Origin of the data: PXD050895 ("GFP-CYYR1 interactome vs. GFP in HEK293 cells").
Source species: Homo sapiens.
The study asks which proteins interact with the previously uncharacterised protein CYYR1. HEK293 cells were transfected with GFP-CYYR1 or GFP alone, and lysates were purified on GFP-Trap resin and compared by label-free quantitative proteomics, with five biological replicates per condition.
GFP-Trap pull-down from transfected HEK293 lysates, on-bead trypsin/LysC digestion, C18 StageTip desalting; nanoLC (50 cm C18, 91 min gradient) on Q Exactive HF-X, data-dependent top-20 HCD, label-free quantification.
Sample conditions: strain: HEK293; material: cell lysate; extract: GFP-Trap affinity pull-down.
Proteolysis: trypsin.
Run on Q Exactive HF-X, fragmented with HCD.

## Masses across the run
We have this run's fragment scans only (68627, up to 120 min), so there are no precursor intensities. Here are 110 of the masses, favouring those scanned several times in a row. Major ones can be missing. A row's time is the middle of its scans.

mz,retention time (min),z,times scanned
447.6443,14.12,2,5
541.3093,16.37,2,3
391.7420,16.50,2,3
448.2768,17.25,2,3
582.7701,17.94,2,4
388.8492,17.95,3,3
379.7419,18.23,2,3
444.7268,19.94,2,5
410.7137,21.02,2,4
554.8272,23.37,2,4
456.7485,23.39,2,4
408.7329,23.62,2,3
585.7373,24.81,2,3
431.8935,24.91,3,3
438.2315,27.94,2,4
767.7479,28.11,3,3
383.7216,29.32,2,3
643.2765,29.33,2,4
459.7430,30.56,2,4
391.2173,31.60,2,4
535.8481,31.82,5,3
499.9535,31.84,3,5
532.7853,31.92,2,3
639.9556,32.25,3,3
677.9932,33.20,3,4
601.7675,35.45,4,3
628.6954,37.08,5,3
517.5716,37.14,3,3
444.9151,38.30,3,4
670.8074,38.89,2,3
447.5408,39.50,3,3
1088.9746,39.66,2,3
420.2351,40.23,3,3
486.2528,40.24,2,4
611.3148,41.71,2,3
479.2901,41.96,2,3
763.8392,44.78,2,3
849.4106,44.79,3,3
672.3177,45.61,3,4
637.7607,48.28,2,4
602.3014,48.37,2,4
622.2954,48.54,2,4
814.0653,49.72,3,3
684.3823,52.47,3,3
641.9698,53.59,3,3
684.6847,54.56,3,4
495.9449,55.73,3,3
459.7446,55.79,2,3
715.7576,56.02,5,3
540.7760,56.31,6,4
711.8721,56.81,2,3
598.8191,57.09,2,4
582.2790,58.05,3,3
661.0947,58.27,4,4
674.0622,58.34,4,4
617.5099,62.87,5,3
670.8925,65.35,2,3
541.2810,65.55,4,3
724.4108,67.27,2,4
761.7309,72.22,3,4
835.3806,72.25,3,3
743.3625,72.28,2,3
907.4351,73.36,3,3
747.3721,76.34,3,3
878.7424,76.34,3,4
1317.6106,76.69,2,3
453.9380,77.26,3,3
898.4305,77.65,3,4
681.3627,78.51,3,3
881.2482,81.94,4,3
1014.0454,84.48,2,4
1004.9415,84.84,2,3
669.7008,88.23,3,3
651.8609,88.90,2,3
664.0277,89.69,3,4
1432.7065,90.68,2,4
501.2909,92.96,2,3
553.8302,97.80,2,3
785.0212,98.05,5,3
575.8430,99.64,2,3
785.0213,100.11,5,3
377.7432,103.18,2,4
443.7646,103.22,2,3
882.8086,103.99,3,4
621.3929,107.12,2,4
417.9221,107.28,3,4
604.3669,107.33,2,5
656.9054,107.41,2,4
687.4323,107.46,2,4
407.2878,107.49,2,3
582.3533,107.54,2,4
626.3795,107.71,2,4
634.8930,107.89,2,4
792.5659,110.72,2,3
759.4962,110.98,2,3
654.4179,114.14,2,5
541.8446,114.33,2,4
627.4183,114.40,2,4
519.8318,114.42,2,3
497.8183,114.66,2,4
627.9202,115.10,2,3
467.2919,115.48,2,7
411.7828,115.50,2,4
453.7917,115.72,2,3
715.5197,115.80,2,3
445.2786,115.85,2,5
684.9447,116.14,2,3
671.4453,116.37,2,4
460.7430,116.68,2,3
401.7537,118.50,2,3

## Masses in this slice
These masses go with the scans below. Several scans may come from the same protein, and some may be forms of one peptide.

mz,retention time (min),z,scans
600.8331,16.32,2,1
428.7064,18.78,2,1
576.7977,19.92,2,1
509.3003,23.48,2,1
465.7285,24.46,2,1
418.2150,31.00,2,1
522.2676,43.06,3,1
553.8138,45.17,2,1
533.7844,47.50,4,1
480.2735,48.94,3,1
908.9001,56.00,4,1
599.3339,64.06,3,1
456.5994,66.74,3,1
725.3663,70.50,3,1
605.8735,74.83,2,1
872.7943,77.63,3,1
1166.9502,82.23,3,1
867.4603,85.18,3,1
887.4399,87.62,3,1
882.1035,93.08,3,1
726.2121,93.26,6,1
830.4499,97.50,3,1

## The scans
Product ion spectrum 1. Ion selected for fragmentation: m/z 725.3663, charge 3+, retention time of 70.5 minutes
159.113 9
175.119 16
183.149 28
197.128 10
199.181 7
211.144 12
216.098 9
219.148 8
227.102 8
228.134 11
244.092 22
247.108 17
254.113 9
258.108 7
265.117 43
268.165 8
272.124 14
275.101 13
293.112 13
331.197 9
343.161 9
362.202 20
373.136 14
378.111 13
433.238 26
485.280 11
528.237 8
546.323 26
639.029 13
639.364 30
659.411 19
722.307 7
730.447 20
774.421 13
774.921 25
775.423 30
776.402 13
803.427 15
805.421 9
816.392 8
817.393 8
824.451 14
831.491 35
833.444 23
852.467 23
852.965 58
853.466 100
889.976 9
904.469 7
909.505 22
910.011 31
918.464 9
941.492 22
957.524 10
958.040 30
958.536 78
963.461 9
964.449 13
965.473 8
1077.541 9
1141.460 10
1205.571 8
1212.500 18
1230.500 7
Plausible peptides:
1. EYCLGPTHEEAITALIASQK	firm
Protein: Probable proline--tRNA ligase, mitochondrial (PARS2, Q7L3T8)
Peak identities: 265.117 -> a2, 831.491 -> y8, 433.238 -> y4, 546.323 -> y5, 833.444 -> y16²⁺, 941.492 -> y18²⁺, 730.447 -> y7, 362.202 -> y3, 659.411 -> y6, 1212.500 -> b11-H2O, 824.451 -> y16-H2O²⁺, 378.111 -> b3-H2O, 275.101 -> b2-H2O, 293.112 -> b2, 1141.460 -> b10-H2O, 889.976 -> y17²⁺, 268.165 -> int(LGP), 1230.500 -> b11

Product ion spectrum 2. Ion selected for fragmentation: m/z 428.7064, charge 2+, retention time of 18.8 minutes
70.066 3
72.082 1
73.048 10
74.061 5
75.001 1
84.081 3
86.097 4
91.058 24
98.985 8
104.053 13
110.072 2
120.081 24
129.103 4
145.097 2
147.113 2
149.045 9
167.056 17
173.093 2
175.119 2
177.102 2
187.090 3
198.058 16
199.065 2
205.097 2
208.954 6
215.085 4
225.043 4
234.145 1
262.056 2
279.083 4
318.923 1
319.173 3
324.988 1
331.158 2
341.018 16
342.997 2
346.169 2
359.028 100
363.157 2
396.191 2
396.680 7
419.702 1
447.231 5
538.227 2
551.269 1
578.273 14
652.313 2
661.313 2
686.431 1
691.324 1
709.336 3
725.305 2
Plausible peptides:
1. FGTSETSK	good
Protein: E3 SUMO-protein ligase RanBP2 (RANBP2, P49792)
Peak identities: 120.081 -> imm. F, 74.061 -> imm. T, 129.103 -> y1-H2O, 709.336 -> y7, 84.081 -> imm. K-NH3, 205.097 -> b2, 177.102 -> a2, 652.313 -> y6, 147.113 -> y1, 346.169 -> y7-H2O²⁺, 419.702 -> precursor-H2O²⁺, 691.324 -> y7-H2O, 234.145 -> y2, 551.269 -> y5
Likely interfering peptide: MM(+15.99)MQSGR (2+, m/z 428.68): 175.119 -> y1, 279.083 -> b2, 319.173 -> y3, 447.231 -> y4, 578.273 -> y5, 725.305 -> y6

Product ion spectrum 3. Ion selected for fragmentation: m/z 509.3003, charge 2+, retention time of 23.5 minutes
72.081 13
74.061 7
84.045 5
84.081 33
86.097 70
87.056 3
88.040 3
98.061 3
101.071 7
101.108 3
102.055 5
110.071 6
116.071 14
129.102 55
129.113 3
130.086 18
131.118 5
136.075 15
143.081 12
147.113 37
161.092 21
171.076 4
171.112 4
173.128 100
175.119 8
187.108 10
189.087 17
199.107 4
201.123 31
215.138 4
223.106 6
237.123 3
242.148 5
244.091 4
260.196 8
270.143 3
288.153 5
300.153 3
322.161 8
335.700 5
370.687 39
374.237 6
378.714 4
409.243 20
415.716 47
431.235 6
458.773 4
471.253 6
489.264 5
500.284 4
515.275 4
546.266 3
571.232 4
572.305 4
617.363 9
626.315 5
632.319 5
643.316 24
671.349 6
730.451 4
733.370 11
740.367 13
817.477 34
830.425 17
Plausible peptides:
1. TVSLKDGAVK	firm
Protein: NHL repeat-containing protein 2 (NHLRC2, Q8NBF2)
Peak identities: 173.128 -> a2, 86.097 -> imm. L/I, 129.102 -> y1-H2O, 147.113 -> y1, 817.477 -> y8, 84.081 -> imm. K-NH3, 201.123 -> b2, 409.243 -> y8²⁺, 130.086 -> y1-NH3, 72.081 -> imm. V, 187.108 -> int(VS), 617.363 -> y6, 74.061 -> a1, 471.253 -> y5-H2O, 374.237 -> y4, 489.264 -> y5, 288.153 -> b3, 458.773 -> y9²⁺, 244.091 -> int(DGA), 171.112 -> int(AV), 730.451 -> y7, 88.040 -> imm. D, 270.143 -> b3-H2O, 101.108 -> imm. K

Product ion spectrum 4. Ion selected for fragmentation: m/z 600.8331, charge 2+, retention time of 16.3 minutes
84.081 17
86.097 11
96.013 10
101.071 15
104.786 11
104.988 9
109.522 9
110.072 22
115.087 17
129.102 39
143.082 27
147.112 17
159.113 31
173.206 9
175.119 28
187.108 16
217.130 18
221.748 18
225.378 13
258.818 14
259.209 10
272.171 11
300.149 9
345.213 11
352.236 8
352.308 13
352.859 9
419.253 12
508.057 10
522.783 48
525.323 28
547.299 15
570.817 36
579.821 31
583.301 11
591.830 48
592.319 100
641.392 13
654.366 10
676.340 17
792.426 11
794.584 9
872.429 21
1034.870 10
Plausible peptides:
1. KFRDEPRPR	firm
Protein: Probable proline--tRNA ligase, mitochondrial (PARS2, Q7L3T8)
Peak identities: 592.319 -> precursor-NH3²⁺, 591.830 -> precursor-H2O²⁺, 175.119 -> y1, 525.323 -> y4, 84.081 -> imm. K-NH3, 676.340 -> b5, 547.299 -> b4, 272.171 -> y2, 654.366 -> y5

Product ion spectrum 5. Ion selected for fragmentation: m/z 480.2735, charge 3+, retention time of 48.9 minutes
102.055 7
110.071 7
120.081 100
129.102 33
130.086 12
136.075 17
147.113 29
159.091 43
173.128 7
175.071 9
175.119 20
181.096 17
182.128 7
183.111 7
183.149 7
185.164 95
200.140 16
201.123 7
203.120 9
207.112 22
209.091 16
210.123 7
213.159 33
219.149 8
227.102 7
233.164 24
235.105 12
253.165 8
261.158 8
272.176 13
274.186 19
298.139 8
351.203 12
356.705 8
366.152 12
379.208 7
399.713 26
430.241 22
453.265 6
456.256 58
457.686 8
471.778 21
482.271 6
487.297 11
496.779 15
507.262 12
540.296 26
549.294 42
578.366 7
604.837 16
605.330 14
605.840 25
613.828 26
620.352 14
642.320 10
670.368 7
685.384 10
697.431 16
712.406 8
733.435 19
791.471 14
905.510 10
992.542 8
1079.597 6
Plausible peptides:
1. VLFSSNGGVVKGFK	firm
Protein: Polypyrimidine tract-binding protein 1 (PTBP1, P26599)
Peak identities: 120.081 -> imm. F, 185.164 -> a2, 213.159 -> b2, 129.102 -> y1-H2O, 147.113 -> y1, 540.296 -> y11²⁺, 613.828 -> y12²⁺, 604.837 -> y12-H2O²⁺, 496.779 -> y10²⁺, 791.471 -> y8, 130.086 -> y1-NH3, 351.203 -> y3, 905.510 -> y9, 992.542 -> y10, 670.368 -> y13²⁺, 578.366 -> y5, 1079.597 -> y11, 453.265 -> y9²⁺

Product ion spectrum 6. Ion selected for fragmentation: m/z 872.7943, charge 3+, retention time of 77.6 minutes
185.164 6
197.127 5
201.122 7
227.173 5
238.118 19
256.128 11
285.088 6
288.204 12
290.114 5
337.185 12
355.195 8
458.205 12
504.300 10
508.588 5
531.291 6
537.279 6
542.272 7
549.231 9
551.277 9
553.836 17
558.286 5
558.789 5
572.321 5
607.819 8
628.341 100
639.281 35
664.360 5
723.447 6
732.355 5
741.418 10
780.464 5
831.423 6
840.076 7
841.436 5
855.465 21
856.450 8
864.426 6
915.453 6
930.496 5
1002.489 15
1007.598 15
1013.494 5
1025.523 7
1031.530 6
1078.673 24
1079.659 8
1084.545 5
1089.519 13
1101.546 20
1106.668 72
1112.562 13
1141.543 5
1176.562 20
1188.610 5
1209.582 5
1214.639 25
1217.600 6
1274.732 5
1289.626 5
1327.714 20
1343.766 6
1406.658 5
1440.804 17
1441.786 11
Plausible peptides:
1. VETNSRLDSVLLLSSM(+15.99)NLPGGELR	firm
Protein: Exosome complex component RRP4 (EXOSC2, Q13868)
Peak identities: 628.341 -> y6, 1214.639 -> b11, 855.465 -> y8, 1101.546 -> b10, 1176.562 -> y11, 1327.714 -> b12, 1440.804 -> b13, 1002.489 -> b9, 1089.519 -> y10, 1112.562 -> y11-CH4SO, 288.204 -> y2, 741.418 -> y7, 551.277 -> b10²⁺, 607.819 -> b11²⁺, 201.122 -> a2, 542.272 -> b10-H2O²⁺, 915.453 -> b8, 531.291 -> y5, 1084.545 -> b10-NH3, 227.173 -> int(LL), 664.360 -> b12²⁺

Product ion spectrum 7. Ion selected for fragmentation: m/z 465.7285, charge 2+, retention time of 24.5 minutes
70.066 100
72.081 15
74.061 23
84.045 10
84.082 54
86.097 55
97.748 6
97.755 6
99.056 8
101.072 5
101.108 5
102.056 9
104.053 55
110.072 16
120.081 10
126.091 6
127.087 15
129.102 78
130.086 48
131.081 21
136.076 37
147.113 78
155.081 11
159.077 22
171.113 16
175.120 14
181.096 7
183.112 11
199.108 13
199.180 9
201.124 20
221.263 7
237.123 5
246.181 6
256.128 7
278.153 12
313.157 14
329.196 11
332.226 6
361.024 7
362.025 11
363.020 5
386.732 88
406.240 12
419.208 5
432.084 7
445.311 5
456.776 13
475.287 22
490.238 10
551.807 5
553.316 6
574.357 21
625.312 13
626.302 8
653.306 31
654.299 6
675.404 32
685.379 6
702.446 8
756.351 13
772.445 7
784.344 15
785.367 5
Plausible peptides:
1. GREFYMK	tentative
Protein: Probable proline--tRNA ligase, mitochondrial (PARS2, Q7L3T8), if the peptide is right
Peak identities: 147.113 -> y1, 129.102 -> y1-H2O, 104.053 -> imm. M, 84.082 -> imm. K-NH3, 130.086 -> y1-NH3, 136.076 -> imm. Y, 653.306 -> b5, 784.344 -> b6, 625.312 -> a5, 756.351 -> a6, 278.153 -> y2, 120.081 -> imm. F, 490.238 -> b4, 84.045 -> imm. E-H2O, 102.056 -> imm. E, 101.108 -> imm. K

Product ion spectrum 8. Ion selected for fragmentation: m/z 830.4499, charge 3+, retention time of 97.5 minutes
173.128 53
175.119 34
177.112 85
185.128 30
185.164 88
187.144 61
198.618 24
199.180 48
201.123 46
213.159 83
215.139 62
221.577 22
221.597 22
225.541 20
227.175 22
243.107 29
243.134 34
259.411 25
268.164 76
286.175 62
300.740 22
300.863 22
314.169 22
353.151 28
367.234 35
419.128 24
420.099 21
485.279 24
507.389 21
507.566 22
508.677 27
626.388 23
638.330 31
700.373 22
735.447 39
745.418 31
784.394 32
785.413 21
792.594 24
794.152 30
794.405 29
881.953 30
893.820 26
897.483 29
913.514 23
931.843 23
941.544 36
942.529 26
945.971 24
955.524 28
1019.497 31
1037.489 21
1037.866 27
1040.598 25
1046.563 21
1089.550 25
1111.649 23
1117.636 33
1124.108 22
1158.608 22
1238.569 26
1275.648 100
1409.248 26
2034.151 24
Plausible peptides:
1. LVVSSLEALESCFAVGPIIEKER	good
Protein: E3 ubiquitin-protein ligase UBR4 (UBR4, Q5T4S7)
Peak identities: 185.164 -> a2, 213.159 -> b2, 941.544 -> y8, 175.119 -> y1, 1089.550 -> y20²⁺, 1040.598 -> y9, 945.971 -> y17²⁺, 1111.649 -> y10

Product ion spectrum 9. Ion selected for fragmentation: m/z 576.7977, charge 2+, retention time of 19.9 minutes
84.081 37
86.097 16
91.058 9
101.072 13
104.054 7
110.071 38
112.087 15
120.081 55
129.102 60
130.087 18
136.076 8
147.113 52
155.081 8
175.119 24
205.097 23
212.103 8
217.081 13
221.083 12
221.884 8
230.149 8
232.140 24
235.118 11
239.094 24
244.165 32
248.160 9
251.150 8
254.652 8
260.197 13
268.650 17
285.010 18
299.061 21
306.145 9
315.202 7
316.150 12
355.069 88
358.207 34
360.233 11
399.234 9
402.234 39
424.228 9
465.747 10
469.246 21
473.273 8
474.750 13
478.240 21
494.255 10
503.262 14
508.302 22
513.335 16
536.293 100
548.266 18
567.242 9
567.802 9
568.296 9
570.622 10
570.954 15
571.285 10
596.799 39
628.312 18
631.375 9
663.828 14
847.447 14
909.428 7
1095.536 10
Relative to scan 2, this peptide measures about 296.18 Da heavier. Shared peaks include scan 2's b2 and y1. Shifted by that mass: scan 2's y5 to 847.447 (y8 here).
Plausible peptides:
1. FGTSETSKAPK	firm
Protein: E3 SUMO-protein ligase RanBP2 (RANBP2, P49792)
Peak identities: 129.102 -> y1-H2O, 120.081 -> imm. F, 147.113 -> y1, 84.081 -> imm. K-NH3, 244.165 -> y2, 205.097 -> b2, 130.087 -> y1-NH3, 503.262 -> y10²⁺, 847.447 -> y8, 474.750 -> y9²⁺, 465.747 -> y9-H2O²⁺, 494.255 -> y10-H2O²⁺, 424.228 -> y8²⁺, 631.375 -> y6, 306.145 -> b3, 315.202 -> y3, 909.428 -> b9
Likely interfering peptide: RELHPPATSHEAPGTK (3+, m/z 576.63): 248.160 -> y2, 399.234 -> b3, 402.234 -> y4, 473.273 -> y5, 536.293 -> b4, 1095.536 -> y11

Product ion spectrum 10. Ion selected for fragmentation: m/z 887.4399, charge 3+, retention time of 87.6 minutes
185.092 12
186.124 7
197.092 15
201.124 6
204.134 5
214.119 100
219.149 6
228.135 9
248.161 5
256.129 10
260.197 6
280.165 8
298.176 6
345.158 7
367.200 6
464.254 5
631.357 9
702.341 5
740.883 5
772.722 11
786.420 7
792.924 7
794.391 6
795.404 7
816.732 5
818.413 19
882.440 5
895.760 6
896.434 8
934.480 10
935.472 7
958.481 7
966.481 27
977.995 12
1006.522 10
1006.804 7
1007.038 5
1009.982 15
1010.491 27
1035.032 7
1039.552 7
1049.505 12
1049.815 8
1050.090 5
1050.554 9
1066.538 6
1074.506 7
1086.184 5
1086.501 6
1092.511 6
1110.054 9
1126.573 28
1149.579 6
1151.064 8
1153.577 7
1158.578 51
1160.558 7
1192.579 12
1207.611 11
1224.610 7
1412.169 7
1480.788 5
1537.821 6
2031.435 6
Plausible peptides:
1. VNMPSLSPAELWQATNRWDLM(+15.99)GK	good
Protein: Probable proline--tRNA ligase, mitochondrial (PARS2, Q7L3T8)
Peak identities: 214.119 -> b2, 1158.578 -> y20²⁺, 1126.573 -> y20-CH4SO²⁺, 966.481 -> y16²⁺, 1010.491 -> y17²⁺ M+1, 197.092 -> b2-NH3, 1009.982 -> y17²⁺, 977.995 -> y17-CH4SO²⁺, 772.722 -> y20³⁺, 1207.611 -> y10, 934.480 -> y16-CH4SO²⁺, 256.129 -> int(SPA), 1110.054 -> y19²⁺, 280.165 -> int(PSL-H2O), 186.124 -> a2, 345.158 -> b3, 1066.538 -> y18²⁺, 298.176 -> int(PSL), 1149.579 -> y20-H2O²⁺, 464.254 -> y4, 882.440 -> y14²⁺, 204.134 -> y2

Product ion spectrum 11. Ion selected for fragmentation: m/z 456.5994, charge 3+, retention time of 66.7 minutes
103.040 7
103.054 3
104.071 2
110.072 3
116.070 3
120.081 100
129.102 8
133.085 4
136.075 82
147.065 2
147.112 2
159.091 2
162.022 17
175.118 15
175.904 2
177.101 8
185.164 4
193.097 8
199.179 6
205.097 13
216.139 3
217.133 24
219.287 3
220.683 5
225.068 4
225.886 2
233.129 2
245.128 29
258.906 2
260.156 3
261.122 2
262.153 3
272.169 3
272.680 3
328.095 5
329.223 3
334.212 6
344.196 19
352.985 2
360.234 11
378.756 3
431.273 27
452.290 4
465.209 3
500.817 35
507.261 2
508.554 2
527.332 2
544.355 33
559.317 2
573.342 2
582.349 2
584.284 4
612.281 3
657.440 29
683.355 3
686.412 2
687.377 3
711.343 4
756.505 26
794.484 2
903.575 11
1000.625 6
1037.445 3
Plausible peptides:
1. FGYPFVIIAGKR	firm
Protein: Probable proline--tRNA ligase, mitochondrial (PARS2, Q7L3T8)
Peak identities: 120.081 -> imm. F, 136.075 -> imm. Y, 500.817 -> y9²⁺, 544.355 -> y5, 245.128 -> int(PF), 657.440 -> y6, 431.273 -> y4, 756.505 -> y7, 217.133 -> int(PF-CO), 344.196 -> int(PFV), 175.118 -> y1, 205.097 -> b2, 360.234 -> y3, 903.575 -> y8, 177.101 -> a2, 334.212 -> y9³⁺, 1000.625 -> y9, 452.290 -> y8²⁺, 711.343 -> b6, 584.284 -> a5, 612.281 -> b5, 683.355 -> a6, 465.209 -> b4, 378.756 -> y7²⁺, 216.139 -> y4²⁺, 329.223 -> y6²⁺, 272.680 -> y5²⁺, 582.349 -> y10²⁺, 527.332 -> y5-NH3, 261.122 -> int(YP), 233.129 -> int(YP-CO), 507.261 -> int(YPFV)

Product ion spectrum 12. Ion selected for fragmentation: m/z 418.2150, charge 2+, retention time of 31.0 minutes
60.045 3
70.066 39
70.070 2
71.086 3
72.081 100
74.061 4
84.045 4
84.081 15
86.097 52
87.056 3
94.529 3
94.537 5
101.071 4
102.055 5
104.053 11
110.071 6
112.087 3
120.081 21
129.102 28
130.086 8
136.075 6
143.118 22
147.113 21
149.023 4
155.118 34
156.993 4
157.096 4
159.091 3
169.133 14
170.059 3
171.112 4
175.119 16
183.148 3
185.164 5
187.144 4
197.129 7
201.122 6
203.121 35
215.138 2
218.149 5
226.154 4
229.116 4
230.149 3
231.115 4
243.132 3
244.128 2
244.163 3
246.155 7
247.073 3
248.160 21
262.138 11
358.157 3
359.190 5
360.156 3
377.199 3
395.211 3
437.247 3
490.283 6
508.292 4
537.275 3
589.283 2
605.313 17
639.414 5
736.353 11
Plausible peptides:
1. VMDLETK	firm
Protein: NHL repeat-containing protein 2 (NHLRC2, Q8NBF2)
Peak identities: 72.081 -> imm. V, 86.097 -> imm. L/I, 203.121 -> a2, 129.102 -> y1-H2O, 248.160 -> y2, 147.113 -> y1, 605.313 -> y5, 84.081 -> imm. K-NH3, 736.353 -> y6, 104.053 -> imm. M, 130.086 -> y1-NH3, 201.122 -> int(DL-CO), 490.283 -> y4, 102.055 -> imm. E, 359.190 -> y3-H2O, 74.061 -> imm. T, 84.045 -> imm. E-H2O, 229.116 -> int(DL), 231.115 -> b2, 377.199 -> y3, 230.149 -> y2-H2O, 247.073 -> int(MD), 360.156 -> int(MDL), 358.157 -> int(DLE), 243.132 -> int(LE), 215.138 -> int(LE-CO)

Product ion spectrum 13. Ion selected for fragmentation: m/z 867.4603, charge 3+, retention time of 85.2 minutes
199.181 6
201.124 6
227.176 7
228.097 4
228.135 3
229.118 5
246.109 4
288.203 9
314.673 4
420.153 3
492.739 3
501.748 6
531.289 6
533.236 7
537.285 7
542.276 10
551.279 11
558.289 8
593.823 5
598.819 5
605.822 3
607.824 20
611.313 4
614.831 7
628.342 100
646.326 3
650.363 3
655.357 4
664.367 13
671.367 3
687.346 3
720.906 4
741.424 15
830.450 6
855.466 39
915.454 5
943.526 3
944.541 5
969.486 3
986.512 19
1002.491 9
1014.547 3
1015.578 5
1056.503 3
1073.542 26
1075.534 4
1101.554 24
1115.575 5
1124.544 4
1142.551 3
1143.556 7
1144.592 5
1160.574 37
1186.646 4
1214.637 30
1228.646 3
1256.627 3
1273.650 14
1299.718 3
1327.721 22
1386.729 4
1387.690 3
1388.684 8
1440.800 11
Compared with scan 6, this peptide measures about 16.00 Da lighter. The peaks in common include scan 6's b12, b12²⁺, b13, y2, y5, y6, y7 and y8. Shifted by that mass: scan 6's y10 to 1073.542, y11 to 1160.574.
Plausible peptides:
1. VETNSRLDSVLLLSSMNLPGGELR	firm
Protein: Exosome complex component RRP4 (EXOSC2, Q13868)
Peak identities: 628.342 -> y6, 855.466 -> y8, 1160.574 -> y11, 1214.637 -> b11, 1073.542 -> y10, 1101.554 -> b10, 1327.721 -> b12, 607.824 -> b11²⁺, 986.512 -> y9, 741.424 -> y7, 1273.650 -> y12, 664.367 -> b12²⁺, 551.279 -> b10²⁺, 1440.800 -> b13, 542.276 -> b10-H2O²⁺, 1002.491 -> b9, 288.203 -> y2, 1143.556 -> y11-NH3, 227.176 -> int(LL), 201.124 -> a2, 531.289 -> y5, 501.748 -> b9²⁺, 199.181 -> int(LL-CO), 229.118 -> b2, 598.819 -> b11-H2O²⁺, 915.454 -> b8, 314.673 -> y6²⁺, 655.357 -> b12-H2O²⁺, 1186.646 -> y22²⁺, 611.313 -> y6-NH3, 1386.729 -> y13, 720.906 -> b13²⁺, 492.739 -> b9-H2O²⁺, 1142.551 -> y11-H2O, 969.486 -> y9-NH3, 420.153 -> int(SSMN), 1256.627 -> y12-NH3, 1056.503 -> y10-NH3, 687.346 -> b6, 228.135 -> int(NL)

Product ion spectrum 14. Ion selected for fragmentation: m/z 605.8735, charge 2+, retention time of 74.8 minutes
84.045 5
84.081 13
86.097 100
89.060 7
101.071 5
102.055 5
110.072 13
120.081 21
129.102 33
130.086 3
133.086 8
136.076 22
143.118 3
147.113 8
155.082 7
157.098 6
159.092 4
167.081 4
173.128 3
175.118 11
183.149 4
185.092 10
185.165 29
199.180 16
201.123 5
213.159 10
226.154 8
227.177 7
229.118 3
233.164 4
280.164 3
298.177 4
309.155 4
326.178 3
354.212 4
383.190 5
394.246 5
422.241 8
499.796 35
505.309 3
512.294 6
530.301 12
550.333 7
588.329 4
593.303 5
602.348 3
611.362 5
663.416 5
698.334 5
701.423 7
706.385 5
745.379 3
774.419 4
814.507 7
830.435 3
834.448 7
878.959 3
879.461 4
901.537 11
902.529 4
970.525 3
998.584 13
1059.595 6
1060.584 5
Plausible peptides:
1. VLPSIVNEVLK	firm
Protein: Prohibitin-2 (PHB2, Q99623)
Peak identities: 86.097 -> imm. L/I, 499.796 -> y9²⁺, 129.102 -> y1-H2O, 185.165 -> a2, 84.081 -> imm. K-NH3, 998.584 -> y9, 901.537 -> y8, 213.159 -> b2, 147.113 -> y1, 701.423 -> y6, 814.507 -> y7, 84.045 -> imm. E-H2O, 102.055 -> imm. E, 298.177 -> int(LPS), 602.348 -> y5, 280.164 -> int(LPS-H2O), 130.086 -> y1-NH3
Likely interfering peptide: KLPPGGIPGIDLSDPKQLAEFAR (4+, m/z 605.59): 175.118 -> y1, 550.333 -> b6, 593.303 -> y5, 663.416 -> b7, 706.385 -> y6, 834.448 -> y7, 1059.595 -> y9

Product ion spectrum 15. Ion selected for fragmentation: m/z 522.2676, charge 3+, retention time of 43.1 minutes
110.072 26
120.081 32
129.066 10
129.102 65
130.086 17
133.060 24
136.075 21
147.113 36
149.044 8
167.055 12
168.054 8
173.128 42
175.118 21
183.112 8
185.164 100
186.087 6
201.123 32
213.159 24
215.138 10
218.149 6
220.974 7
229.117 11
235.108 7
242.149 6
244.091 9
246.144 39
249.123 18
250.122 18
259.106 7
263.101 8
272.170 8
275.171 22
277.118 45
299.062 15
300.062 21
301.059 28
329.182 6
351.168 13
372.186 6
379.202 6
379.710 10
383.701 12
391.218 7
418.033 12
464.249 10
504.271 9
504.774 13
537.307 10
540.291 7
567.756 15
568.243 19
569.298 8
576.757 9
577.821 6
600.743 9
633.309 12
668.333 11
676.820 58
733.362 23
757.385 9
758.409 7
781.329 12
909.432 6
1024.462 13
Plausible peptides:
1. VLSLQDKSDDLTCK	firm
Protein: Probable proline--tRNA ligase, mitochondrial (PARS2, Q7L3T8)
Peak identities: 185.164 -> a2, 129.102 -> y1-H2O, 676.820 -> y12²⁺, 147.113 -> y1, 213.159 -> b2, 733.362 -> y13²⁺, 568.243 -> y10-NH3²⁺, 250.122 -> y2, 130.086 -> y1-NH3, 567.756 -> y10-H2O²⁺, 351.168 -> y3, 1024.462 -> y9, 633.309 -> y11²⁺, 781.329 -> y7, 464.249 -> y4, 576.757 -> y10²⁺, 909.432 -> y8, 329.182 -> int(SLQ), 372.186 -> int(QDK)

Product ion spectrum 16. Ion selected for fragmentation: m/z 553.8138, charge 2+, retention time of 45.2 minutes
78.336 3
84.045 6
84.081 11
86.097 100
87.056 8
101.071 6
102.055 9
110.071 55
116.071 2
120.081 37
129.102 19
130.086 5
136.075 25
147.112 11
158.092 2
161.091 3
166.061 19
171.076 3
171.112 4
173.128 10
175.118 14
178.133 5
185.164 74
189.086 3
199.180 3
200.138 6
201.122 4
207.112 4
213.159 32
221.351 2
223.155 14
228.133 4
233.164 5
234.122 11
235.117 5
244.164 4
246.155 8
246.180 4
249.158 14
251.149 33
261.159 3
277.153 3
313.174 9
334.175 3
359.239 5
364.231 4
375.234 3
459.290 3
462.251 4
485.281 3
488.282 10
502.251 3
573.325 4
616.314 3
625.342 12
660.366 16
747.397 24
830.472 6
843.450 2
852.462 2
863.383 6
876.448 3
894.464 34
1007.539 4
Against scan 5, the neutral mass is about 332.19 Da lighter. The peaks in common include scan 5's b2 and y1. Shifted by that mass: that scan's y5 to 246.180 (y2 here), y8 to 459.290 (y5 here), y10 to 660.366 (y7 here), y11 to 747.397 (y8 here).
Plausible peptides:
1. VLFSSNGGVVK	firm
Protein: Polypyrimidine tract-binding protein 1 (PTBP1, P26599)
Peak identities: 86.097 -> imm. L/I, 185.164 -> a2, 120.081 -> imm. F, 894.464 -> y9, 213.159 -> b2, 747.397 -> y8, 129.102 -> y1-H2O, 660.366 -> y7, 147.112 -> y1, 84.081 -> imm. K-NH3, 87.056 -> imm. N, 233.164 -> int(LF-CO), 130.086 -> y1-NH3, 246.180 -> y2, 1007.539 -> y10, 459.290 -> y5, 261.159 -> int(LF), 876.448 -> y9-H2O

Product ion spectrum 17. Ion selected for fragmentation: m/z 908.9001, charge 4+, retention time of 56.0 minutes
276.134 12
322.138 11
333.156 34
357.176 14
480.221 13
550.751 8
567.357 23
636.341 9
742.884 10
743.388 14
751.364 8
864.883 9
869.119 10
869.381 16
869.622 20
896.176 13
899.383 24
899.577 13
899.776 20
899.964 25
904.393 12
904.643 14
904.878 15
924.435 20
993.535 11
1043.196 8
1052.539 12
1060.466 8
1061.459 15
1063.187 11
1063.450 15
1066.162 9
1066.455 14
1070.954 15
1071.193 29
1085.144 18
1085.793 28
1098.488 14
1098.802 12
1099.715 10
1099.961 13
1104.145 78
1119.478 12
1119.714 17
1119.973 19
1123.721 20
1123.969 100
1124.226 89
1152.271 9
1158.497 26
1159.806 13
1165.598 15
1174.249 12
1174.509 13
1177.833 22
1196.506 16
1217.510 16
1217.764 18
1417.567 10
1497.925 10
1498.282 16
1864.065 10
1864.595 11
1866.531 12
Plausible peptides: no peptide assigned

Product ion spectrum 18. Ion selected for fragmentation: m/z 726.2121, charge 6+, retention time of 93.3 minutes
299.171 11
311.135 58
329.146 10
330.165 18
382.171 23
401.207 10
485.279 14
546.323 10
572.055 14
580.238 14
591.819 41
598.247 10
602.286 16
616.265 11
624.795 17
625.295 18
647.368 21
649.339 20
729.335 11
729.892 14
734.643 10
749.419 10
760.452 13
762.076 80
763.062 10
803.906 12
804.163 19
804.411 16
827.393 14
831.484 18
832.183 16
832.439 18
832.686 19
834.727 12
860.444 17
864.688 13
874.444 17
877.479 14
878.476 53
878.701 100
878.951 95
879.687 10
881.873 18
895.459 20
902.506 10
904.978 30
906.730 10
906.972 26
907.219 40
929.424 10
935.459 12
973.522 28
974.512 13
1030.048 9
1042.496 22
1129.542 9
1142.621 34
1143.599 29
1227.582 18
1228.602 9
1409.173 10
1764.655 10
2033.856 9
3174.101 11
Plausible peptides:
1. EQAASELIGQLYDHITEAVPQLHGEVLLDDRTHLTIGNR	good
Protein: Probable proline--tRNA ligase, mitochondrial (PARS2, Q7L3T8)
Peak identities: 762.076 -> y20³⁺, 311.135 -> b3-H2O, 591.819 -> y10²⁺, 1142.621 -> y20²⁺, 904.978 -> y16²⁺, 973.522 -> y17²⁺, 382.171 -> b4-H2O, 649.339 -> y11²⁺, 895.459 -> y24³⁺, 330.165 -> int(SEL), 299.171 -> int(IGQ), 729.335 -> b7, 616.265 -> b6, 329.146 -> b3, 598.247 -> b6-H2O, 1030.048 -> y18²⁺

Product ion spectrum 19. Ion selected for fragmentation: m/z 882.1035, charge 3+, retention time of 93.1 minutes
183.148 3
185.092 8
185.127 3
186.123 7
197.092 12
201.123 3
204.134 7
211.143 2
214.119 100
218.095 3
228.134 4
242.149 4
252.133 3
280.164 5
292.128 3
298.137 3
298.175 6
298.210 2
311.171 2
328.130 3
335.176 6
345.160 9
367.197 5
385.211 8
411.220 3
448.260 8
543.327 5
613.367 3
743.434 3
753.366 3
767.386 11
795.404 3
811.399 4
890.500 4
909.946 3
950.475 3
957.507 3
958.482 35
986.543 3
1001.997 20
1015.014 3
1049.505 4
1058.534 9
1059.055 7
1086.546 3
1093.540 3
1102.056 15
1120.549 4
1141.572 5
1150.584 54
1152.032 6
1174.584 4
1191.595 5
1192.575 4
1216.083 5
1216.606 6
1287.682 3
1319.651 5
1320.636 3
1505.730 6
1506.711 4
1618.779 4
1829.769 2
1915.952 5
Compared with scan 10, this peptide measures about 16.01 Da lighter. Shared peaks include scan 10's b2, b3 and y2. Shifted by that mass, divided by the ion's charge: scan 10's y10 to 1191.595, y16²⁺ to 958.482, y17²⁺ to 1001.997, y18²⁺ to 1058.534, y19²⁺ to 1102.056.
Plausible peptides:
1. VNMPSLSPAELWQATNRWDLMGK	firm
Protein: Probable proline--tRNA ligase, mitochondrial (PARS2, Q7L3T8)
Peak identities: 214.119 -> b2, 1150.584 -> y20²⁺, 958.482 -> y16²⁺, 1001.997 -> y17²⁺, 1102.056 -> y19²⁺, 197.092 -> b2-NH3, 767.386 -> y20³⁺, 1058.534 -> y18²⁺, 345.160 -> b3, 385.211 -> int(PSLS), 185.092 -> int(PS), 448.260 -> y4, 204.134 -> y2, 186.123 -> a2, 298.175 -> int(PSL), 1505.730 -> y12, 335.176 -> y3, 1191.595 -> y10, 1141.572 -> y20-H2O²⁺, 280.164 -> int(PSL-H2O), 1915.952 -> y16, 1319.651 -> y11, 1216.083 -> y21²⁺, 1174.584 -> y10-NH3, 1120.549 -> y9, 298.137 -> int(PAE), 201.123 -> int(SL), 1093.540 -> y19-NH3²⁺, 909.946 -> y15²⁺, 753.366 -> y12²⁺, 328.130 -> b3-NH3

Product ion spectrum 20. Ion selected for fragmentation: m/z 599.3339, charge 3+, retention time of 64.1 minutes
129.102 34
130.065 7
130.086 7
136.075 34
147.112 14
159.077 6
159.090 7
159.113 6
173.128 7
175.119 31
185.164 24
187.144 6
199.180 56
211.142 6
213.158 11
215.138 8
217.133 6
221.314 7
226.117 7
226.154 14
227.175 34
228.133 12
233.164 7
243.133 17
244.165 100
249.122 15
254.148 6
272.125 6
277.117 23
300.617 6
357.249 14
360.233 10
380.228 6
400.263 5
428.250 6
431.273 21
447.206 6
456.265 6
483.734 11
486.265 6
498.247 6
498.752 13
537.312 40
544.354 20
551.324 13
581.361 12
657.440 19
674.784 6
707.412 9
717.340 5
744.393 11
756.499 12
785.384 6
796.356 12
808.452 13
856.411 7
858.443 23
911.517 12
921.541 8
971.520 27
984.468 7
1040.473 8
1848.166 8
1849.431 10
Relative to scan 11, this peptide measures about 428.20 Da heavier. Shared peaks include scan 11's y1, y3, y4, y5, y6 and y7. Moved by the same mass: that scan's b5 to 1040.473 (b9 here).
Plausible peptides:
1. DANKFGYPFVIIAGKR	firm
Protein: Probable proline--tRNA ligase, mitochondrial (PARS2, Q7L3T8)
Peak identities: 136.075 -> imm. Y, 175.119 -> y1, 431.273 -> y4, 544.354 -> y5, 657.440 -> y6, 756.499 -> y7, 796.356 -> b7, 360.233 -> y3, 1040.473 -> b9, 447.206 -> b8²⁺, 159.077 -> a2

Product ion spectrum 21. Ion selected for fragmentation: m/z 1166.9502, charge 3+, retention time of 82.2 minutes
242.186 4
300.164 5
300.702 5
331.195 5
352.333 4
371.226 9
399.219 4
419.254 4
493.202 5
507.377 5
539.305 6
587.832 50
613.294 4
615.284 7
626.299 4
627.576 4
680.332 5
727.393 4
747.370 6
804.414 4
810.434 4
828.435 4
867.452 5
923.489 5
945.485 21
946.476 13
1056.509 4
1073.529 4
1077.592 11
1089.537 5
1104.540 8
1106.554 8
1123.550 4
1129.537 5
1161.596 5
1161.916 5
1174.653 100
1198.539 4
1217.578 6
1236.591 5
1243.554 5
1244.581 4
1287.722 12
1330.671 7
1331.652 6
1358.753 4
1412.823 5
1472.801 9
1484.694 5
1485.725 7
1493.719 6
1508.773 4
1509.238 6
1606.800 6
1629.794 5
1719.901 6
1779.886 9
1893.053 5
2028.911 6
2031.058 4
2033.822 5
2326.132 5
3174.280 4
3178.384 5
Plausible peptides:
1. IKEINETSSSQLYLLGSYNALPPLHEALLER	firm
Protein: Threonine synthase-like 1 (THNSL1, Q8IYQ7)
Peak identities: 1174.653 -> y10, 587.832 -> y10²⁺, 1287.722 -> y11, 1077.592 -> y9, 1779.886 -> y16, 1472.801 -> y13, 371.226 -> b3, 1106.554 -> b20²⁺, 1330.671 -> b12, 1719.901 -> b15, 1493.719 -> b13, 1217.578 -> b11, 747.370 -> b13²⁺, 1606.800 -> b14, 539.305 -> y9²⁺, 1893.053 -> y17, 867.452 -> y7, 1089.537 -> b10, 923.489 -> b17-H2O²⁺, 242.186 -> b2, 810.434 -> b7-H2O, 828.435 -> b7, 727.393 -> b6, 1358.753 -> y12

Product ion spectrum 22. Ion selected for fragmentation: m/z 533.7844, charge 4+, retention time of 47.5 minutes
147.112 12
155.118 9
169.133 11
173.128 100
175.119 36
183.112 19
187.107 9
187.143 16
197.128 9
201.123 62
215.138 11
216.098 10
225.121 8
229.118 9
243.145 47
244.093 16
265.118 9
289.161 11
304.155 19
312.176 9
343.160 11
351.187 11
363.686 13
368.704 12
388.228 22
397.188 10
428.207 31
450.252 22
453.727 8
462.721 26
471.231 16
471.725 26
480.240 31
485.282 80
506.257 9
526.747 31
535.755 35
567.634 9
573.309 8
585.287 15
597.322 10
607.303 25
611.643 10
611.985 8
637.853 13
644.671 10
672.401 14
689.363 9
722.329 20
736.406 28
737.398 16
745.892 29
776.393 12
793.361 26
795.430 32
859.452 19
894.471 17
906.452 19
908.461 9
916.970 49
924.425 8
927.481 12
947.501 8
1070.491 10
Plausible peptides:
1. VTVDQVTDRLVIADTGHHR	firm
Protein: NHL repeat-containing protein 2 (NHLRC2, Q8NBF2)
Peak identities: 173.128 -> a2, 201.123 -> b2, 916.970 -> y16²⁺, 175.119 -> y1, 795.430 -> y14²⁺, 745.892 -> y13²⁺, 793.361 -> y7, 607.303 -> y5, 722.329 -> y6, 304.155 -> y5²⁺, 183.112 -> b2-H2O, 906.452 -> y8, 859.452 -> y15²⁺, 244.093 -> int(DQ), 637.853 -> y11²⁺, 343.160 -> int(VDQ), 611.643 -> y16³⁺, 397.188 -> y7²⁺, 216.098 -> int(DQ-CO), 644.671 -> y17³⁺, 506.257 -> y4, 908.461 -> y16-NH3²⁺, 312.176 -> y2, 453.727 -> y8²⁺, 573.309 -> y15³⁺, 225.121 -> y3²⁺
Likely interfering peptide: RGHVFEESQVAGTPM(+15.99)FVVK (4+, m/z 534.27): 147.112 -> y1, 351.187 -> b3, 450.252 -> b4, 597.322 -> b5, 736.406 -> y6, 894.471 -> y8, 1070.491 -> b9

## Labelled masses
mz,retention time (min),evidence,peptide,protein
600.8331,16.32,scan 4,KFRDEPRPR,PARS2
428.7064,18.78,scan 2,FGTSETSK,RANBP2
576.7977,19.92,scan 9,FGTSETSKAPK,RANBP2
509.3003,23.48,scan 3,TVSLKDGAVK,NHLRC2
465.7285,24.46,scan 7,GREFYMK (uncertain),"PARS2, if the peptide is right"
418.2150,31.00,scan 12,VMDLETK,NHLRC2
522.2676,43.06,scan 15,VLSLQDKSDDLTCK,PARS2
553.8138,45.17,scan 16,VLFSSNGGVVK,PTBP1
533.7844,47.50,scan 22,VTVDQVTDRLVIADTGHHR,NHLRC2
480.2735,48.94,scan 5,VLFSSNGGVVKGFK,PTBP1
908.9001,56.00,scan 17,unknown,-
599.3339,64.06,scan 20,DANKFGYPFVIIAGKR,PARS2
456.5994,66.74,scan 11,FGYPFVIIAGKR,PARS2
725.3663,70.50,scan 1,EYCLGPTHEEAITALIASQK,PARS2
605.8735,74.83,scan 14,VLPSIVNEVLK,PHB2
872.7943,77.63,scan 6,VETNSRLDSVLLLSSM(+15.99)NLPGGELR,EXOSC2
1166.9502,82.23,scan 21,IKEINETSSSQLYLLGSYNALPPLHEALLER,THNSL1
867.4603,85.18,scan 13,VETNSRLDSVLLLSSMNLPGGELR,EXOSC2
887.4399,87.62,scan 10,VNMPSLSPAELWQATNRWDLM(+15.99)GK,PARS2
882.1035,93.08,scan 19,VNMPSLSPAELWQATNRWDLMGK,PARS2
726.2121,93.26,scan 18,EQAASELIGQLYDHITEAVPQLHGEVLLDDRTHLTIGNR,PARS2
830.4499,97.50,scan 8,LVVSSLEALESCFAVGPIIEKER,UBR4

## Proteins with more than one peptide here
- Scans 1, 4, 10, 11, 15, 18, 19 and 20: 7 peptides of Probable proline--tRNA ligase, mitochondrial (PARS2, Q7L3T8). These scans cover residues 56-69, 117-139, 151-170, 187-195, 383-421 and 424-439 of its 475 residues. Scan 7 may belong here too.
- Scans 2 and 9: 2 peptides of E3 SUMO-protein ligase RanBP2 (RANBP2, P49792). These scans cover residues 1523-1530 and 1586-1596 of its 3224 residues.
- Scans 3, 12 and 22: 3 peptides of NHL repeat-containing protein 2 (NHLRC2, Q8NBF2). These scans cover residues 229-247, 438-447 and 558-564 of its 726 residues.
- Scans 5 and 16: 2 peptides of Polypyrimidine tract-binding protein 1 (PTBP1, P26599). These scans cover residues 498-511 of its 557 residues.